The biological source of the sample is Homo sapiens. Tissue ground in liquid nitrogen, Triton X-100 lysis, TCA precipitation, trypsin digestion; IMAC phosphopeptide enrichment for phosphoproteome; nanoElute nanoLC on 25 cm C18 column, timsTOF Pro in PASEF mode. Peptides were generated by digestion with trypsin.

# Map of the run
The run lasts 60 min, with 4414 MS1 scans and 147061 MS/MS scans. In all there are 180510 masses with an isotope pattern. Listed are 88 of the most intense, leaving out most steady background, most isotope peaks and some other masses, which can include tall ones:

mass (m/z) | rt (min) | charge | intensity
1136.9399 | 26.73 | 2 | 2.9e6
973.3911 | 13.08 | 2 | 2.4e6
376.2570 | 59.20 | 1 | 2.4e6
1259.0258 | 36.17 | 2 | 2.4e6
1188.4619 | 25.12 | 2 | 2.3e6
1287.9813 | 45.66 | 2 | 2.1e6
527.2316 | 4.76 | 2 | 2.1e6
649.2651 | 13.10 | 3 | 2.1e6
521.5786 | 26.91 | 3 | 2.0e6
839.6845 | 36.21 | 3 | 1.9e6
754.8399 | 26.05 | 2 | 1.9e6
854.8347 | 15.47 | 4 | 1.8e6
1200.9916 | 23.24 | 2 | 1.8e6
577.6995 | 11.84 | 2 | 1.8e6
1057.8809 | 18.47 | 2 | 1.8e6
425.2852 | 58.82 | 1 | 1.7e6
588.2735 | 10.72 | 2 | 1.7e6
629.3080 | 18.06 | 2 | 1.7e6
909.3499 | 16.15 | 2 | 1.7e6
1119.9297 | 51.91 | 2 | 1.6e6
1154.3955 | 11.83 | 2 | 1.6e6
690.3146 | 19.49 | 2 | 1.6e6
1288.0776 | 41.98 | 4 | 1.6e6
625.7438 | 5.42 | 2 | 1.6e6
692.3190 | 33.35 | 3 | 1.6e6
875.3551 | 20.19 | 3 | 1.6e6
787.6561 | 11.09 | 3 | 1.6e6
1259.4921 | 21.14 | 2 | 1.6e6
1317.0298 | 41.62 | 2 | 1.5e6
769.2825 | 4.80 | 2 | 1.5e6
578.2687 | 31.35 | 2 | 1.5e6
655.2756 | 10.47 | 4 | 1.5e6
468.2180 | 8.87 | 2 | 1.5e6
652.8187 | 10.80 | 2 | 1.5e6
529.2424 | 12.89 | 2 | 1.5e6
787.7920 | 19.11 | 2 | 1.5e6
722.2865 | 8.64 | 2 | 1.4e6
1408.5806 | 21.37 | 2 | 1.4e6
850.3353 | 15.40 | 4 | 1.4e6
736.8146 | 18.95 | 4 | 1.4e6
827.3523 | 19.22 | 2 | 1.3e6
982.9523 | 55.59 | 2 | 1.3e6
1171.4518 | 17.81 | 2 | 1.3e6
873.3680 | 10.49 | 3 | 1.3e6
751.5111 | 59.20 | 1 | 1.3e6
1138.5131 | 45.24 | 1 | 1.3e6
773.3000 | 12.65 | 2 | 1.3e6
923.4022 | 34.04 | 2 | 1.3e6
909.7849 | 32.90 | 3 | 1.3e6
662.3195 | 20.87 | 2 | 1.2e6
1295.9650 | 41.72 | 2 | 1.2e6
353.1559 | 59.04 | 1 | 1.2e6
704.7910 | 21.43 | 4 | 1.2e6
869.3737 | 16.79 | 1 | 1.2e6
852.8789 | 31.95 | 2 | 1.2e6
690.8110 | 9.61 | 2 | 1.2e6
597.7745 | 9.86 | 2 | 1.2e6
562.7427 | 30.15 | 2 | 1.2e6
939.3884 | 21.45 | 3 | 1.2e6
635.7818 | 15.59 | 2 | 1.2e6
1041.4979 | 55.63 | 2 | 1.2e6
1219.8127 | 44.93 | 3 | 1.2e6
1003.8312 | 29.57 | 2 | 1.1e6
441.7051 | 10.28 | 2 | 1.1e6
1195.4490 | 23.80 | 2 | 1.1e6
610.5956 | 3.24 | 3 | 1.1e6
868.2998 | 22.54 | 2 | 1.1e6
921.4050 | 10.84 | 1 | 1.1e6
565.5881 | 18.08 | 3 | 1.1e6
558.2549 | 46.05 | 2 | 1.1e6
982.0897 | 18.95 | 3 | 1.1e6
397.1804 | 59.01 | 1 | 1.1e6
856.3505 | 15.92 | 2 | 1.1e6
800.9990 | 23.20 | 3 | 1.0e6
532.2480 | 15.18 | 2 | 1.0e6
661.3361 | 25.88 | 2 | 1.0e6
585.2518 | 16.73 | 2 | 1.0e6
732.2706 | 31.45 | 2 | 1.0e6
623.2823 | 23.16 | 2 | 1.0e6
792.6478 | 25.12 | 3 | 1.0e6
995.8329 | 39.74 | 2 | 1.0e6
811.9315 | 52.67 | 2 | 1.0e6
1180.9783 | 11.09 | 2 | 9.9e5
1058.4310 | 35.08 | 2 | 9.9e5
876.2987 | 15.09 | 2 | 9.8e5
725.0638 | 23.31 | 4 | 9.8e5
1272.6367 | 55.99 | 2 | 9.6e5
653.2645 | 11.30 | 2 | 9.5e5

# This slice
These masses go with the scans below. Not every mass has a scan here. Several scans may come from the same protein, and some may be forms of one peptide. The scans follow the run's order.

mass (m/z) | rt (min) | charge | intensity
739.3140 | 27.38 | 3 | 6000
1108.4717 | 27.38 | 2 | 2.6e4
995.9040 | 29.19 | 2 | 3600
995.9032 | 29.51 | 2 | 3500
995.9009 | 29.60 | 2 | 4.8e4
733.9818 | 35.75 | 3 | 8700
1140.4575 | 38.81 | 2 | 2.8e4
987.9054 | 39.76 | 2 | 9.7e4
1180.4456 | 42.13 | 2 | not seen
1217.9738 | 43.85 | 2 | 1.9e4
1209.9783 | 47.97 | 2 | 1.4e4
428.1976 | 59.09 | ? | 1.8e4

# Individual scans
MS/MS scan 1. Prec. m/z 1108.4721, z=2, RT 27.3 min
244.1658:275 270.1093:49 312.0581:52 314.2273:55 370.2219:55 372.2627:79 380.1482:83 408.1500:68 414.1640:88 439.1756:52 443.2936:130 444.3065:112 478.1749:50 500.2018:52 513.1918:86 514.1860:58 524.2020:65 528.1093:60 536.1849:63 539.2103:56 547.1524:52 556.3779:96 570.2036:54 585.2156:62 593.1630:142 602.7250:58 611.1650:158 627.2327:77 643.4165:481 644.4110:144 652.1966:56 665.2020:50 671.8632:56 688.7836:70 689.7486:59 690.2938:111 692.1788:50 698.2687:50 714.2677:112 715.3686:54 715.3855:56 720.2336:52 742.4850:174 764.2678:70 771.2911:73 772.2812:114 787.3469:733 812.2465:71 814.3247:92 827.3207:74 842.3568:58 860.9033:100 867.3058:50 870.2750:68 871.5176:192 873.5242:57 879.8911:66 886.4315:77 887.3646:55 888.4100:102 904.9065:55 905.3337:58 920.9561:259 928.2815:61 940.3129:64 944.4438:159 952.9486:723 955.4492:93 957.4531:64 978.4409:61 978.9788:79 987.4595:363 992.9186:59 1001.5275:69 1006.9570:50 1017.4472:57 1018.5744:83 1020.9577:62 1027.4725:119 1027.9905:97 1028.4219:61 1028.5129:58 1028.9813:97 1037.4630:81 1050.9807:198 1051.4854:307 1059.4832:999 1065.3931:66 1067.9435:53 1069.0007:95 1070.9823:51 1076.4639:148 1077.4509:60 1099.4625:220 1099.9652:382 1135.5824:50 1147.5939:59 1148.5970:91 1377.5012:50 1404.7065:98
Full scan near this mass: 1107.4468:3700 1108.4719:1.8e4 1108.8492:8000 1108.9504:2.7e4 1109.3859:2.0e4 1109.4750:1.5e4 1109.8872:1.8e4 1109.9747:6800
Peaks accounted for:
1059.4832 → parent-H3PO4++
952.9486 → y18++
643.4165 → y6
1099.9652 → parent-NH3++
987.4595 → y19-H3PO4++
244.1658 → y2
920.9561 → y18-CH4SO++
1099.4625 → parent-H2O++
871.5176 → y8
742.4850 → y7
944.4438 → y18-NH3++
611.1650 → b6
593.1630 → b6-H2O
443.2936 → y4
714.2677 → b8-H3PO4
860.9033 → y16++
1404.7065 → y13
556.3779 → y5
414.1640 → int PSDN
513.1918 → b6-H3PO4
1018.5744 → y9
372.2627 → y3
627.2327 → b7-H3PO4
771.2911 → b9-H3PO4
812.2465 → b8
1001.5275 → y9-NH3
940.3129 → b10
1147.5939 → y10
312.0581 → b3
Call: SGS[+79.9663]PSDNSGAEEM[+15.9949]EVSLAKPK
Estimated confidence: 0.80
Also possible: S[+79.9663]GSPSDNSGAEEM[+15.9949]EVSLAKPK, 0.15
The site of the modification is ambiguous.
From: RAC-alpha serine/threonine-protein kinase (AKT1, P31749)

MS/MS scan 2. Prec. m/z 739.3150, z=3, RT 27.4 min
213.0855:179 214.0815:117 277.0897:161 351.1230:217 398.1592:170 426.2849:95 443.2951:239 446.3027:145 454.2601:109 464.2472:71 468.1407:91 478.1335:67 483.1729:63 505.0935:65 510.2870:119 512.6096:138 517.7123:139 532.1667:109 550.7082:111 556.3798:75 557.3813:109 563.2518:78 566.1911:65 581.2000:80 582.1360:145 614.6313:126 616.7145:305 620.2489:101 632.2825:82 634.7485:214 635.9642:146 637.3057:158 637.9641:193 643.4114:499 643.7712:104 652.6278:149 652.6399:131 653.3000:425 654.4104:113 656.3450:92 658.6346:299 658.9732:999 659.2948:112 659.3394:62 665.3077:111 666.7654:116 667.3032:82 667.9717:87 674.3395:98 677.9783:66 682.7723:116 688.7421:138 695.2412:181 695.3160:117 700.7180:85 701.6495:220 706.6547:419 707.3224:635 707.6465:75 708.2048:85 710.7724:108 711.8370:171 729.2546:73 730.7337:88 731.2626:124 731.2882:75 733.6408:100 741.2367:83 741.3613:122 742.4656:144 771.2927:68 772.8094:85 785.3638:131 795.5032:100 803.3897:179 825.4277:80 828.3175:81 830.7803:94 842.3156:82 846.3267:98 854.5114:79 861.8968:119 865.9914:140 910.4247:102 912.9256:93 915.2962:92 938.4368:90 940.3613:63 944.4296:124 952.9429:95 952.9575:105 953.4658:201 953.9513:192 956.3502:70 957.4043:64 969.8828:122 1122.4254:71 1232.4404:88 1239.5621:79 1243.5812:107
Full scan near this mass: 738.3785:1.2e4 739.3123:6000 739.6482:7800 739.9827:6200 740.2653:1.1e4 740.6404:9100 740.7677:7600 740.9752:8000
Peaks accounted for:
643.4114 → y6
706.6547 → parent-H3PO4+++
443.2951 → y4
803.3897 → y15++
944.4296 → y18-NH3++
214.0815 → b3-H3PO4
733.6408 → parent-NH3+++
674.3395 → y12++
952.9429 → y18++
842.3156 → b10-H3PO4
556.3798 → y5
771.2927 → b9-H3PO4
478.1335 → b5-H2O
Call: SGS[+79.9663]PSDNSGAEEM[+15.9949]EVSLAKPK
Estimated confidence: 0.55
Also possible: S[+79.9663]GSPSDNSGAEEM[+15.9949]EVSLAKPK, 0.35
The site of the modification is ambiguous.
From: RAC-alpha serine/threonine-protein kinase (AKT1, P31749)

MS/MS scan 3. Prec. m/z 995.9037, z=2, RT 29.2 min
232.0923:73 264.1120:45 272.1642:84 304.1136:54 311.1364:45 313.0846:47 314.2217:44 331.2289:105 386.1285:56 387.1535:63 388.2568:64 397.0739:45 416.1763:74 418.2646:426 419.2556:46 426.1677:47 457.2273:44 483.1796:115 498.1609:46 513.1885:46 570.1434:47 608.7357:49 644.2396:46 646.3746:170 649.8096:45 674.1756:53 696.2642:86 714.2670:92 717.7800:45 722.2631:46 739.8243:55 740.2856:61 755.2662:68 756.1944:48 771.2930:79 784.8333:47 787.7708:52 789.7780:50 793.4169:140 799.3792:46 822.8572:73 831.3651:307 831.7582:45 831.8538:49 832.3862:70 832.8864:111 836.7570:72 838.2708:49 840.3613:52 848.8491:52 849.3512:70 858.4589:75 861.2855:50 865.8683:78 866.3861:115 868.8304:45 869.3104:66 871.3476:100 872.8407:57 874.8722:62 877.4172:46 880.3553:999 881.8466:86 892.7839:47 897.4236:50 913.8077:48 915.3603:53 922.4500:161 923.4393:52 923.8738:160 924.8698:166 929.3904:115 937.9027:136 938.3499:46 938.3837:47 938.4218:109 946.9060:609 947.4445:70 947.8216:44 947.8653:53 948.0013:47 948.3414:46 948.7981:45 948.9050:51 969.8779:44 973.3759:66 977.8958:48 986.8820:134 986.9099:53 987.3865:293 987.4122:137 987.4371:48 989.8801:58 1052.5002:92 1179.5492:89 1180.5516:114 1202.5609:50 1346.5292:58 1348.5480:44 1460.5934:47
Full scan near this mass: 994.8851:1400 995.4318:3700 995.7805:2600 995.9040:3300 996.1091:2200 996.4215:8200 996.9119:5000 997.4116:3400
Peaks accounted for:
880.3553 → y16++
946.9060 → parent-H3PO4++
418.2646 → y4
831.3651 → y16-H3PO4++
987.3865 → parent-NH3++
646.3746 → y6
922.4500 → y8
923.8738 → y17++
793.4169 → y7
986.8820 → parent-H2O++
1180.5516 → y11 iso1
331.2289 → y3
871.3476 → y16-H2O++
714.2670 → b8-H3PO4
1179.5492 → y11
771.2930 → b9-H3PO4
858.4589 → y8-CH4SO
416.1763 → b5
232.0923 → b3
915.3603 → y17-NH3++
1460.5934 → y13
513.1885 → b6-H2O
397.0739 → int DNS[+79.9663]
311.1364 → b4-H2O
Call: SGSPSDNS[+79.9663]GAEEM[+15.9949]EVSLAK
Estimated confidence: 0.98
From: RAC-alpha serine/threonine-protein kinase (AKT1, P31749)

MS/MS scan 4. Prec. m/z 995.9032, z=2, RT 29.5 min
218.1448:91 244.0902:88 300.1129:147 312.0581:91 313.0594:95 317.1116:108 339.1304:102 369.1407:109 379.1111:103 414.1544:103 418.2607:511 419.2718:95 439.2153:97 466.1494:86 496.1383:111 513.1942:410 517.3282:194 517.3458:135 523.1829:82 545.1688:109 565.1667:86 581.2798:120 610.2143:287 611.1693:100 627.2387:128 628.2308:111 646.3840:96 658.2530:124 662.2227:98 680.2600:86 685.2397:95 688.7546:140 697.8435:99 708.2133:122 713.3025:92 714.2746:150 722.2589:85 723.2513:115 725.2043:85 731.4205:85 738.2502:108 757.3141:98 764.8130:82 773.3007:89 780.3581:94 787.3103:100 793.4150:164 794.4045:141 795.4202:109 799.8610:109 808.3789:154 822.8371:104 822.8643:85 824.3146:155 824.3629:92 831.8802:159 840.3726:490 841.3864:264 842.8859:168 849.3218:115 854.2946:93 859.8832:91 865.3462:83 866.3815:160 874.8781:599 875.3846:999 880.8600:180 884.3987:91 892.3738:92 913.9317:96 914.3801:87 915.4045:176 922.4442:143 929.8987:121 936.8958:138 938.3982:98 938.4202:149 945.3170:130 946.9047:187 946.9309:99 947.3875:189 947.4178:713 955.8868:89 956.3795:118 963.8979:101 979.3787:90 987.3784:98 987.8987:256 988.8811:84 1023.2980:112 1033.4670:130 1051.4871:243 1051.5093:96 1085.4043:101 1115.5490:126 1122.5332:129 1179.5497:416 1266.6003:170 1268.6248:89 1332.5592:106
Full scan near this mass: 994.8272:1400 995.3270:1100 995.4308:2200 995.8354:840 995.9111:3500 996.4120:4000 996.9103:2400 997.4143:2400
Same precursor as scan 3 and at about the same time. A modification may sit on another residue here, which would move the fragments between the two sites. Recurring here: that scan's y4, y6, y7, y8 and y11.
Peaks accounted for:
875.3846 → y17-H3PO4++ iso1
874.8781 → y17-H3PO4++
418.2607 → y4
840.3726 → y16++
1179.5497 → y11
513.1942 → b6-H3PO4
1051.4871 → y9
517.3282 → y5
946.9047 → parent-H3PO4++
1266.6003 → y12
793.4150 → y7
714.2746 → b8-H3PO4
922.4442 → y8
1033.4670 → y9-H2O
1122.5332 → y10
627.2387 → b7-H3PO4
1115.5490 → y11-CH4SO
581.2798 → y11-H2O++
496.1383 → b5
963.8979 → parent-CH4SO++
611.1693 → b6
987.3784 → parent-NH3++
646.3840 → y6
312.0581 → b3
725.2043 → b7
Call: SGS[+79.9663]PSDNSGAEEM[+15.9949]EVSLAK
Estimated confidence: 0.65
Also possible: S[+79.9663]GSPSDNSGAEEM[+15.9949]EVSLAK, 0.30
The site of the modification is ambiguous.
From: RAC-alpha serine/threonine-protein kinase (AKT1, P31749)

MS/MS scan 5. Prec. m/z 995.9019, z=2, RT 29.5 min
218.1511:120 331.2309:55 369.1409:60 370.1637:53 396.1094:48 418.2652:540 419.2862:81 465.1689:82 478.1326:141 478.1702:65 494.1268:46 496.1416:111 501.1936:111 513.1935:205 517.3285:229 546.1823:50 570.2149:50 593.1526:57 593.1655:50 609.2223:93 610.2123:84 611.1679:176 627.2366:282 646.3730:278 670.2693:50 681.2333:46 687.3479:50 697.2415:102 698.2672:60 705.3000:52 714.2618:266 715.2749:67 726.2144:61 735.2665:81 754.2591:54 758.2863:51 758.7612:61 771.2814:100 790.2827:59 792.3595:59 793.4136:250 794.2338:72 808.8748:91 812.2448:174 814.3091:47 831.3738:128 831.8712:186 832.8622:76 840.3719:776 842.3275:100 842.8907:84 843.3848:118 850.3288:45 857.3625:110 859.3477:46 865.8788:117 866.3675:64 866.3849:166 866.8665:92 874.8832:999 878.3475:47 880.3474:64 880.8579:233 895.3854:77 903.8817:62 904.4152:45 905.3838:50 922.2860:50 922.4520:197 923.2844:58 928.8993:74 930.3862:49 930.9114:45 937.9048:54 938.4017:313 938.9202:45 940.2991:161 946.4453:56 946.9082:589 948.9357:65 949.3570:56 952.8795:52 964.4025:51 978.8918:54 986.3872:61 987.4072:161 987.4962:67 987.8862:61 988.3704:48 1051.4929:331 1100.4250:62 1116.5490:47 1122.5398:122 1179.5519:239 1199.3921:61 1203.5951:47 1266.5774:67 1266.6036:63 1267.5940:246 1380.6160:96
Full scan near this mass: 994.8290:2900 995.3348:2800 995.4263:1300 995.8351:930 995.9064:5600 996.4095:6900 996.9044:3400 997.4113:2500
Same precursor as scan 3 and at about the same time. A modification may sit on another residue here, which would move the fragments between the two sites. The peaks in common include that scan's y3, y4, y6, y7, y8 and y11.
Peaks accounted for:
874.8832 → y17-H3PO4++
840.3719 → y16++
946.9082 → parent-H3PO4++
418.2652 → y4
1051.4929 → y9
627.2366 → b7-H3PO4
646.3730 → y6
714.2618 → b8-H3PO4
793.4136 → y7
1179.5519 → y11
517.3285 → y5
513.1935 → b6-H3PO4
922.4520 → y8
831.8712 → y16-NH3++
611.1679 → b6
812.2448 → b8
940.2991 → b10
478.1326 → b5-H2O
831.3738 → y16-H2O++
1122.5398 → y10
218.1511 → y2
501.1936 → int PSDNS
496.1416 → b5
771.2814 → b9-H3PO4
842.3275 → b10-H3PO4
1380.6160 → y13
794.2338 → b8-H2O
987.4962 → y9-CH4SO
1266.5774 → y12
1100.4250 → b12-H3PO4
923.2844 → b10-NH3
331.2309 → y3
922.2860 → b10-H2O
593.1655 → b6-H2O
Call: SGS[+79.9663]PSDNSGAEEM[+15.9949]EVSLAK
Estimated confidence: 0.70
Also possible: SGSPS[+79.9663]DNSGAEEM[+15.9949]EVSLAK, 0.15; S[+79.9663]GSPSDNSGAEEM[+15.9949]EVSLAK, 0.10
The site of the modification is ambiguous.
From: RAC-alpha serine/threonine-protein kinase (AKT1, P31749)

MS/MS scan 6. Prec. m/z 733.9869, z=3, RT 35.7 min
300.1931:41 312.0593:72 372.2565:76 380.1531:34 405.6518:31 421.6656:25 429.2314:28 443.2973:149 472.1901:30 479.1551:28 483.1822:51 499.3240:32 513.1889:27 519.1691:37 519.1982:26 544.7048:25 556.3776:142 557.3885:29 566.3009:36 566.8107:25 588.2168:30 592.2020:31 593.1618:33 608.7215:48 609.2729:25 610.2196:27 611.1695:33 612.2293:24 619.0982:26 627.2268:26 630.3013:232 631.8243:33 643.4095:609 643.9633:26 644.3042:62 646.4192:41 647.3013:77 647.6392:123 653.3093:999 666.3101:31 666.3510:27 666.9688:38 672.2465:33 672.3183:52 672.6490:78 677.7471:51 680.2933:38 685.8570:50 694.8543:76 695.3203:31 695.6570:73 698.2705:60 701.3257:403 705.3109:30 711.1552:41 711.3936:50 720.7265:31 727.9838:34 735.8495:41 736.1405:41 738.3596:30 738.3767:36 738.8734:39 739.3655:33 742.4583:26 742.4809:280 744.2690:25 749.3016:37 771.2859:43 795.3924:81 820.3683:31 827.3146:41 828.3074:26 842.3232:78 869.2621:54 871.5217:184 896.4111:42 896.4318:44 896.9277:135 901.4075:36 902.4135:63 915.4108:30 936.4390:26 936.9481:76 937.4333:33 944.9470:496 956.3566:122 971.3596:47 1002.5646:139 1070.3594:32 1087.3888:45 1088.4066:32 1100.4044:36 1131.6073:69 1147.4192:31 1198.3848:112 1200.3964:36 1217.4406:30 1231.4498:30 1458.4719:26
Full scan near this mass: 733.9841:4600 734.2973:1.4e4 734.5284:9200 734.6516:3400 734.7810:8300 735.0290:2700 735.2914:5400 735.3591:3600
Peaks accounted for:
643.4095 → y6
944.9470 → y18++
701.3257 → parent-H3PO4+++
742.4809 → y7
630.3013 → y18+++
871.5217 → y8
443.2973 → y4
556.3776 → y5
1002.5646 → y9
1198.3848 → b12
795.3924 → y15++
842.3232 → b10-H3PO4
372.2565 → y3
694.8543 → y13++
312.0593 → b3
1131.6073 → y10
869.2621 → b9
685.8570 → y13-H2O++
971.3596 → b11-H3PO4
896.4318 → y17++
771.2859 → b9-H3PO4
300.1931 → int VSL
738.8734 → y14++ iso1
566.3009 → y10++
1100.4044 → b12-H3PO4
738.3767 → y14++
727.9838 → parent-H2O+++
593.1618 → b6-H2O
611.1695 → b6
1231.4498 → b13-H3PO4
429.2314 → int EVSL
513.1889 → b6-H3PO4
666.3510 → y12++
627.2268 → b7-H3PO4
936.4390 → y18-NH3++
1458.4719 → b14
Call: SGS[+79.9663]PSDNSGAEEMEVSLAKPK
Estimated confidence: 0.60
Also possible: S[+79.9663]GSPSDNSGAEEMEVSLAKPK, 0.40
The site of the modification is ambiguous.
From: RAC-alpha serine/threonine-protein kinase (AKT1, P31749)

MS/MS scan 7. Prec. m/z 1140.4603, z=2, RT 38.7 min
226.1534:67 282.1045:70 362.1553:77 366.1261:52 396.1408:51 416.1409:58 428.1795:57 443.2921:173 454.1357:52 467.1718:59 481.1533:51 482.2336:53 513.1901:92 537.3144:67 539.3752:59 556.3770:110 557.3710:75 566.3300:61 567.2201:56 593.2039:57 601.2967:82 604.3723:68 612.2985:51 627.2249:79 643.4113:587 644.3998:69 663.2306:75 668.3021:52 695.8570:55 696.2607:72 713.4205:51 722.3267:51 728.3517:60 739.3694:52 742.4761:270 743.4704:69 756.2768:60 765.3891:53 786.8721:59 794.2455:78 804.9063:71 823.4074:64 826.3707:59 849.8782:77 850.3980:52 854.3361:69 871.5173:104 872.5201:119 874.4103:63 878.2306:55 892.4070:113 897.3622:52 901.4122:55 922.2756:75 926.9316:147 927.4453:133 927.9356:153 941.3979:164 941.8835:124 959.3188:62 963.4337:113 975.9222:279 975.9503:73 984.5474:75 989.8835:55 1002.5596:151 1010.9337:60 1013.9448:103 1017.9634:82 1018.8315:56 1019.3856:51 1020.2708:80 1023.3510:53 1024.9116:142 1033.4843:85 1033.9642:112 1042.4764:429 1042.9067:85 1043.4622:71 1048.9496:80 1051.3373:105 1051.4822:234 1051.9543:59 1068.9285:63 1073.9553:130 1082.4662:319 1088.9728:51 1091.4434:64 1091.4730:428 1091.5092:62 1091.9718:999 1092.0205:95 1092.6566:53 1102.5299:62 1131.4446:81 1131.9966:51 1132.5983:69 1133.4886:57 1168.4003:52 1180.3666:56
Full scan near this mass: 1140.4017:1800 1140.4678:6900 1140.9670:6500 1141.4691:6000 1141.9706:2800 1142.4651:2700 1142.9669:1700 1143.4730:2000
Peaks accounted for:
1091.9718 → parent-H3PO4++ iso1
643.4113 → y6
1091.4730 → parent-H3PO4++
975.9222 → y18-H3PO4++
742.4761 → y7
443.2921 → y4
1002.5596 → y9
1024.9116 → y18++
556.3770 → y5
1051.3373 → b11-H3PO4
871.5173 → y8
513.1901 → b6-H3PO4
1131.4446 → parent-H2O++
1020.2708 → b10
984.5474 → y9-H2O
226.1534 → y2-H2O
826.3707 → y15-H2O++
1180.3666 → b12-H3PO4
Call: SGSPS[+79.9663]DNS[+79.9663]GAEEMEVSLAKPK
Estimated confidence: 0.90
From: RAC-alpha serine/threonine-protein kinase (AKT1, P31749)

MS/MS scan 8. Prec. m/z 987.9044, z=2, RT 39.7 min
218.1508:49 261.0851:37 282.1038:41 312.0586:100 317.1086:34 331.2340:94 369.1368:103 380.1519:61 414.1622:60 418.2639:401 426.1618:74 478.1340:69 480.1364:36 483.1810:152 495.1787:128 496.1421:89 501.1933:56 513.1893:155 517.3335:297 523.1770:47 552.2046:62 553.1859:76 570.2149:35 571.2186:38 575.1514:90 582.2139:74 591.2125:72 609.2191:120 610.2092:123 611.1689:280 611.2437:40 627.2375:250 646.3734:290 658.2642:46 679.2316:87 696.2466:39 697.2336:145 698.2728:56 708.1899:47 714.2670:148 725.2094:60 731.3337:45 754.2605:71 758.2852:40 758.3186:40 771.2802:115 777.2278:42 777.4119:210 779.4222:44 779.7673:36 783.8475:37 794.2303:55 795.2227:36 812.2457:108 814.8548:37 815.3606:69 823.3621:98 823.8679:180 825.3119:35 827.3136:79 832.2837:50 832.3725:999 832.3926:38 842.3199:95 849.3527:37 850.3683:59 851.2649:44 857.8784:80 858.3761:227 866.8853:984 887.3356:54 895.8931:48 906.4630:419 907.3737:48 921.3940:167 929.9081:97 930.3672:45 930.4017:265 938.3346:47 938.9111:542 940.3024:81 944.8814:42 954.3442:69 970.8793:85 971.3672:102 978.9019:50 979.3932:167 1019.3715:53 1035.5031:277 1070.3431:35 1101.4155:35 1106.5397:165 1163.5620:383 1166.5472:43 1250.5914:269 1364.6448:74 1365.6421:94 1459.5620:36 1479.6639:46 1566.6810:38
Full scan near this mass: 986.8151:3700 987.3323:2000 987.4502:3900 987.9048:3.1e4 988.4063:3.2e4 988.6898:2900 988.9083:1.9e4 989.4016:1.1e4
Compared with scan 3, this peptide measures about 16.00 Da lighter. The peaks in common include scan 3's y3, y4 and y6. Moved by the same mass: that scan's y7 to 777.4119, y8 to 906.4630, y11 to 1163.5620.
Peaks accounted for:
832.3725 → y16++
866.8853 → y17-H3PO4++
938.9111 → parent-H3PO4++
906.4630 → y8
418.2639 → y4
1163.5620 → y11
517.3335 → y5
646.3734 → y6
611.1689 → b6
1035.5031 → y9
1250.5914 → y12
627.2375 → b7-H3PO4
777.4119 → y7
823.8679 → y16-NH3++
979.3932 → parent-NH3++
1106.5397 → y10
513.1893 → b6-H3PO4
714.2670 → b8-H3PO4
771.2802 → b9-H3PO4
812.2457 → b8
971.3672 → b11-H3PO4
312.0586 → b3
823.3621 → y16-H2O++
842.3199 → b10-H3PO4
331.2340 → y3
1365.6421 → y13 iso1
496.1421 → b5
940.3024 → b10
1364.6448 → y13
478.1340 → b5-H2O
414.1622 → int PSDN
725.2094 → b7
501.1933 → int PSDNS
794.2303 → b8-H2O
978.9019 → parent-H2O++
218.1508 → y2
907.3737 → y17-NH3++
708.1899 → b7-NH3
1479.6639 → y14
731.3337 → y14-H2O++
851.2649 → b9-H2O
1566.6810 → y15
783.8475 → y15++
795.2227 → b8-NH3
1459.5620 → b15-H3PO4
317.1086 → int SDN
Call: SGS[+79.9663]PSDNSGAEEMEVSLAK
Estimated confidence: 0.90
Also possible: S[+79.9663]GSPSDNSGAEEMEVSLAK, 0.10
The site of the modification is ambiguous.
From: RAC-alpha serine/threonine-protein kinase (AKT1, P31749)

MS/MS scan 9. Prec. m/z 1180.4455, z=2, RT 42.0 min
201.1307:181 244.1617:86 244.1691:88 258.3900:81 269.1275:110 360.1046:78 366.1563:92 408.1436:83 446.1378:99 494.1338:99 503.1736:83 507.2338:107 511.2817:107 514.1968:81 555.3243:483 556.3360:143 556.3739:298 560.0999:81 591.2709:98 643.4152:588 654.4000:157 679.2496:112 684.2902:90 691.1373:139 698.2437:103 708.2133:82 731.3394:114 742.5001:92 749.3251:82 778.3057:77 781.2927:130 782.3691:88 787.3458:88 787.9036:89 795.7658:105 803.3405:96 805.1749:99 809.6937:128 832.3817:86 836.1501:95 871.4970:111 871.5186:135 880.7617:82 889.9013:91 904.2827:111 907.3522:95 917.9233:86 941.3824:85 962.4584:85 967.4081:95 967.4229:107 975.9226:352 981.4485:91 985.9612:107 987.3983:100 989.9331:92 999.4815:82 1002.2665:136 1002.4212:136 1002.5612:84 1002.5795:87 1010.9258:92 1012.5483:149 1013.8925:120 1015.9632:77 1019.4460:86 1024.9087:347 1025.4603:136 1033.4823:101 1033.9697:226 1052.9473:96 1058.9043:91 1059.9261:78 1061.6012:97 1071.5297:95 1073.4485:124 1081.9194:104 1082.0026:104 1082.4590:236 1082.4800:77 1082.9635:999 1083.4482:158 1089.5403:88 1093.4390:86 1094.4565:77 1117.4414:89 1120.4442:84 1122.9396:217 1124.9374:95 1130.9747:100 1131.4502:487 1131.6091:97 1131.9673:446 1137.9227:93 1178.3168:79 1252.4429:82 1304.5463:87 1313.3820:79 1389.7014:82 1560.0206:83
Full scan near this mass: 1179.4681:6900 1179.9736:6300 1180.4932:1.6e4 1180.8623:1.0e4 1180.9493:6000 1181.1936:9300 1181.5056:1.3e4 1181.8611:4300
Relative to scan 7, the neutral mass is about 79.97 Da heavier. Shared peaks include that scan's y5, y6, y8, y9 and y18++.
Peaks accounted for:
643.4152 → y6
1131.4502 → parent-H3PO4++
975.9226 → y18-H3PO4++
1024.9087 → y18++
556.3739 → y5
691.1373 → b6
1002.2665 → b10-H3PO4
871.5186 → y8
805.1749 → b7
1131.6091 → y10
244.1691 → y2
1019.4460 → y19-H3PO4++
1002.5612 → y9
1059.9261 → y19-NH3++
Call: S[+79.9663]GSPS[+79.9663]DNS[+79.9663]GAEEMEVSLAKPK
Estimated confidence: 0.80
Also possible: SGS[+79.9663]PS[+79.9663]DNS[+79.9663]GAEEMEVSLAKPK, 0.10; S[+79.9663]GS[+79.9663]PSDNS[+79.9663]GAEEMEVSLAKPK, 0.05
The site of the modification is ambiguous.
From: RAC-alpha serine/threonine-protein kinase (AKT1, P31749)

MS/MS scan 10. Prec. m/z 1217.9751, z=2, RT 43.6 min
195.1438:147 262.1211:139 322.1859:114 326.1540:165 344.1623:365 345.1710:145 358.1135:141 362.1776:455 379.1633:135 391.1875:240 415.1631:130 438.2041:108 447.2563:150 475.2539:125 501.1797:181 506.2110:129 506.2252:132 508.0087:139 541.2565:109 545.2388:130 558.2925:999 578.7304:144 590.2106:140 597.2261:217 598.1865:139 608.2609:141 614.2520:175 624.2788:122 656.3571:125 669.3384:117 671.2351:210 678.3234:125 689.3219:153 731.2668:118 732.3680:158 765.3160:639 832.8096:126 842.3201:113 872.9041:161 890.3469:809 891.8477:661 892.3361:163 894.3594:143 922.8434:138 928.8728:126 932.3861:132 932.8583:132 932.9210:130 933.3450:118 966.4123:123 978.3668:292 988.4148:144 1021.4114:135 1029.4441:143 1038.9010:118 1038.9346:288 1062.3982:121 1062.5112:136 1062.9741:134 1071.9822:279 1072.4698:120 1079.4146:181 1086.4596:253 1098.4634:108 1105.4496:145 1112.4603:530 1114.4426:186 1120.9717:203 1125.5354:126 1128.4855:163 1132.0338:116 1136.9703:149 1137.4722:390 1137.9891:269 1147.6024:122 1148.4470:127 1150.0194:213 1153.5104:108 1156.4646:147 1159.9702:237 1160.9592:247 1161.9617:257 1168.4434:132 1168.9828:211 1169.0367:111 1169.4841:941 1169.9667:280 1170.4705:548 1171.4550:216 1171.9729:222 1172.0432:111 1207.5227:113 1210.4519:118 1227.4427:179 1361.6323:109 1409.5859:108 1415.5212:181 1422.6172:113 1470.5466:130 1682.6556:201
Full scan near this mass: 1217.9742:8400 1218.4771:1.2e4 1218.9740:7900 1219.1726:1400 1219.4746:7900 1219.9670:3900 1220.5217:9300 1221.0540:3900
Peaks accounted for:
558.2925 → b5-H3PO4
890.3469 → y15++
765.3160 → y6
362.1776 → b3
344.1623 → b3-H2O
1038.9346 → y18-H3PO4++
391.1875 → y3
1168.9828 → parent-H3PO4++
1682.6556 → y14
1079.4146 → y18-NH3++
1227.4427 → y10
689.3219 → b6-CH4SO
988.4148 → y17-H3PO4++
894.3594 → y7
506.2252 → y4
1470.5466 → y12
832.8096 → y14-H2O++
475.2539 → b4
1210.4519 → y10-NH3
Call: M[+15.9949]ITIT[+79.9663]PPDQDDSMEC[+57.0215]VDSER
Estimated confidence: 0.99
From: RAC-alpha serine/threonine-protein kinase (AKT1, P31749)

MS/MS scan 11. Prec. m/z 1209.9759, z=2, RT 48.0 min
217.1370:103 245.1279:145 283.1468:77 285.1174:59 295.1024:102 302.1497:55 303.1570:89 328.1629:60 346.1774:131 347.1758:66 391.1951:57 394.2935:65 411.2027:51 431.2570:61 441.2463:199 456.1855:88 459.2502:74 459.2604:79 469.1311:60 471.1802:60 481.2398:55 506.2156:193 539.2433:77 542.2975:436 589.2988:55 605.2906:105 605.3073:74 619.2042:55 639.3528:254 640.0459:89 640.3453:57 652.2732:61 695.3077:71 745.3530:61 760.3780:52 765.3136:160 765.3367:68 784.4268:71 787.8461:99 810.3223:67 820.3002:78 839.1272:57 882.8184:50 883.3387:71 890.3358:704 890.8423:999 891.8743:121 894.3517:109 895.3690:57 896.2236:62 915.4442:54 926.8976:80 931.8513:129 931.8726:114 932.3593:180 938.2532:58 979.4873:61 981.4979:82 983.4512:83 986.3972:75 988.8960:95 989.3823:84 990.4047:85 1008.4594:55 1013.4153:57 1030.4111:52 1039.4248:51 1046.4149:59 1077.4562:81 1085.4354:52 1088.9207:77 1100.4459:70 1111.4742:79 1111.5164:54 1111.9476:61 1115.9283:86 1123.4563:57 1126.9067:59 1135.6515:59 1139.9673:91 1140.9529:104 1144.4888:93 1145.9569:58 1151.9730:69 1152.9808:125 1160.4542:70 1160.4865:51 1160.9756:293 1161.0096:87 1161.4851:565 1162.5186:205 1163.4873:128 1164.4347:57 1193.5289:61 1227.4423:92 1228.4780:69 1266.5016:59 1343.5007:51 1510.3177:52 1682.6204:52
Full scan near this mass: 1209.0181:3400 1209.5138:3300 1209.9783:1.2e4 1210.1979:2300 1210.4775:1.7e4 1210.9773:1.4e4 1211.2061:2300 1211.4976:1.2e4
Relative to scan 10, this peptide measures about 16.00 Da lighter. Recurring here: scan 10's y3, y4, y6, y7, y10, y14 and y15++. Moved by the same mass: scan 10's b3 to 346.1774, b4 to 459.2604.
Peaks accounted for:
890.8423 → y15++ iso1
890.3358 → y15++
1161.4851 → parent-H3PO4++ iso1
542.2975 → b5-H3PO4
1160.9756 → parent-H3PO4++
639.3528 → b6-H3PO4
441.2463 → b4-H2O
506.2156 → y4
765.3136 → y6
245.1279 → b2
346.1774 → b3
931.8726 → y16-H3PO4++
894.3517 → y7
605.2906 → y5
217.1370 → a2
1227.4423 → y10
1077.4562 → b9
459.2604 → b4
979.4873 → b9-H3PO4
328.1629 → b3-H2O
391.1951 → y3
1682.6204 → y14
Call: MITIT[+79.9663]PPDQDDSMEC[+57.0215]VDSER
Estimated confidence: 0.99
From: RAC-alpha serine/threonine-protein kinase (AKT1, P31749)

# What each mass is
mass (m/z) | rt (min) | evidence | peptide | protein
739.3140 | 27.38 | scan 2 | SGS[+79.9663]PSDNSGAEEM[+15.9949]EVSLAKPK (site uncertain) | AKT1
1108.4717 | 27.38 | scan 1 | SGS[+79.9663]PSDNSGAEEM[+15.9949]EVSLAKPK (site uncertain) | AKT1
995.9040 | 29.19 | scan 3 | SGSPSDNS[+79.9663]GAEEM[+15.9949]EVSLAK | AKT1
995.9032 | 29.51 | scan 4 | SGS[+79.9663]PSDNSGAEEM[+15.9949]EVSLAK (site uncertain) | AKT1
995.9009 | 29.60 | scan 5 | SGS[+79.9663]PSDNSGAEEM[+15.9949]EVSLAK (site uncertain) | AKT1
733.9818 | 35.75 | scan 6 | SGS[+79.9663]PSDNSGAEEMEVSLAKPK (site uncertain) | AKT1
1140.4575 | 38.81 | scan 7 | SGSPS[+79.9663]DNS[+79.9663]GAEEMEVSLAKPK | AKT1
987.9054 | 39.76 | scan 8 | SGS[+79.9663]PSDNSGAEEMEVSLAK (site uncertain) | AKT1
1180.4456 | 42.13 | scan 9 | S[+79.9663]GSPS[+79.9663]DNS[+79.9663]GAEEMEVSLAKPK (site uncertain) | AKT1
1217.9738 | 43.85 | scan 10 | M[+15.9949]ITIT[+79.9663]PPDQDDSMEC[+57.0215]VDSER | AKT1
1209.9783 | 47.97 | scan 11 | MITIT[+79.9663]PPDQDDSMEC[+57.0215]VDSER | AKT1
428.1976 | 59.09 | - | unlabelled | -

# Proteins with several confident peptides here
- Scans 1, 2, 3, 4, 5, 6, 7, 8, 9, 10 and 11: 3 peptides of RAC-alpha serine/threonine-protein kinase (AKT1, P31749). These scans cover residues 122-142 and 446-465 of its 480 residues.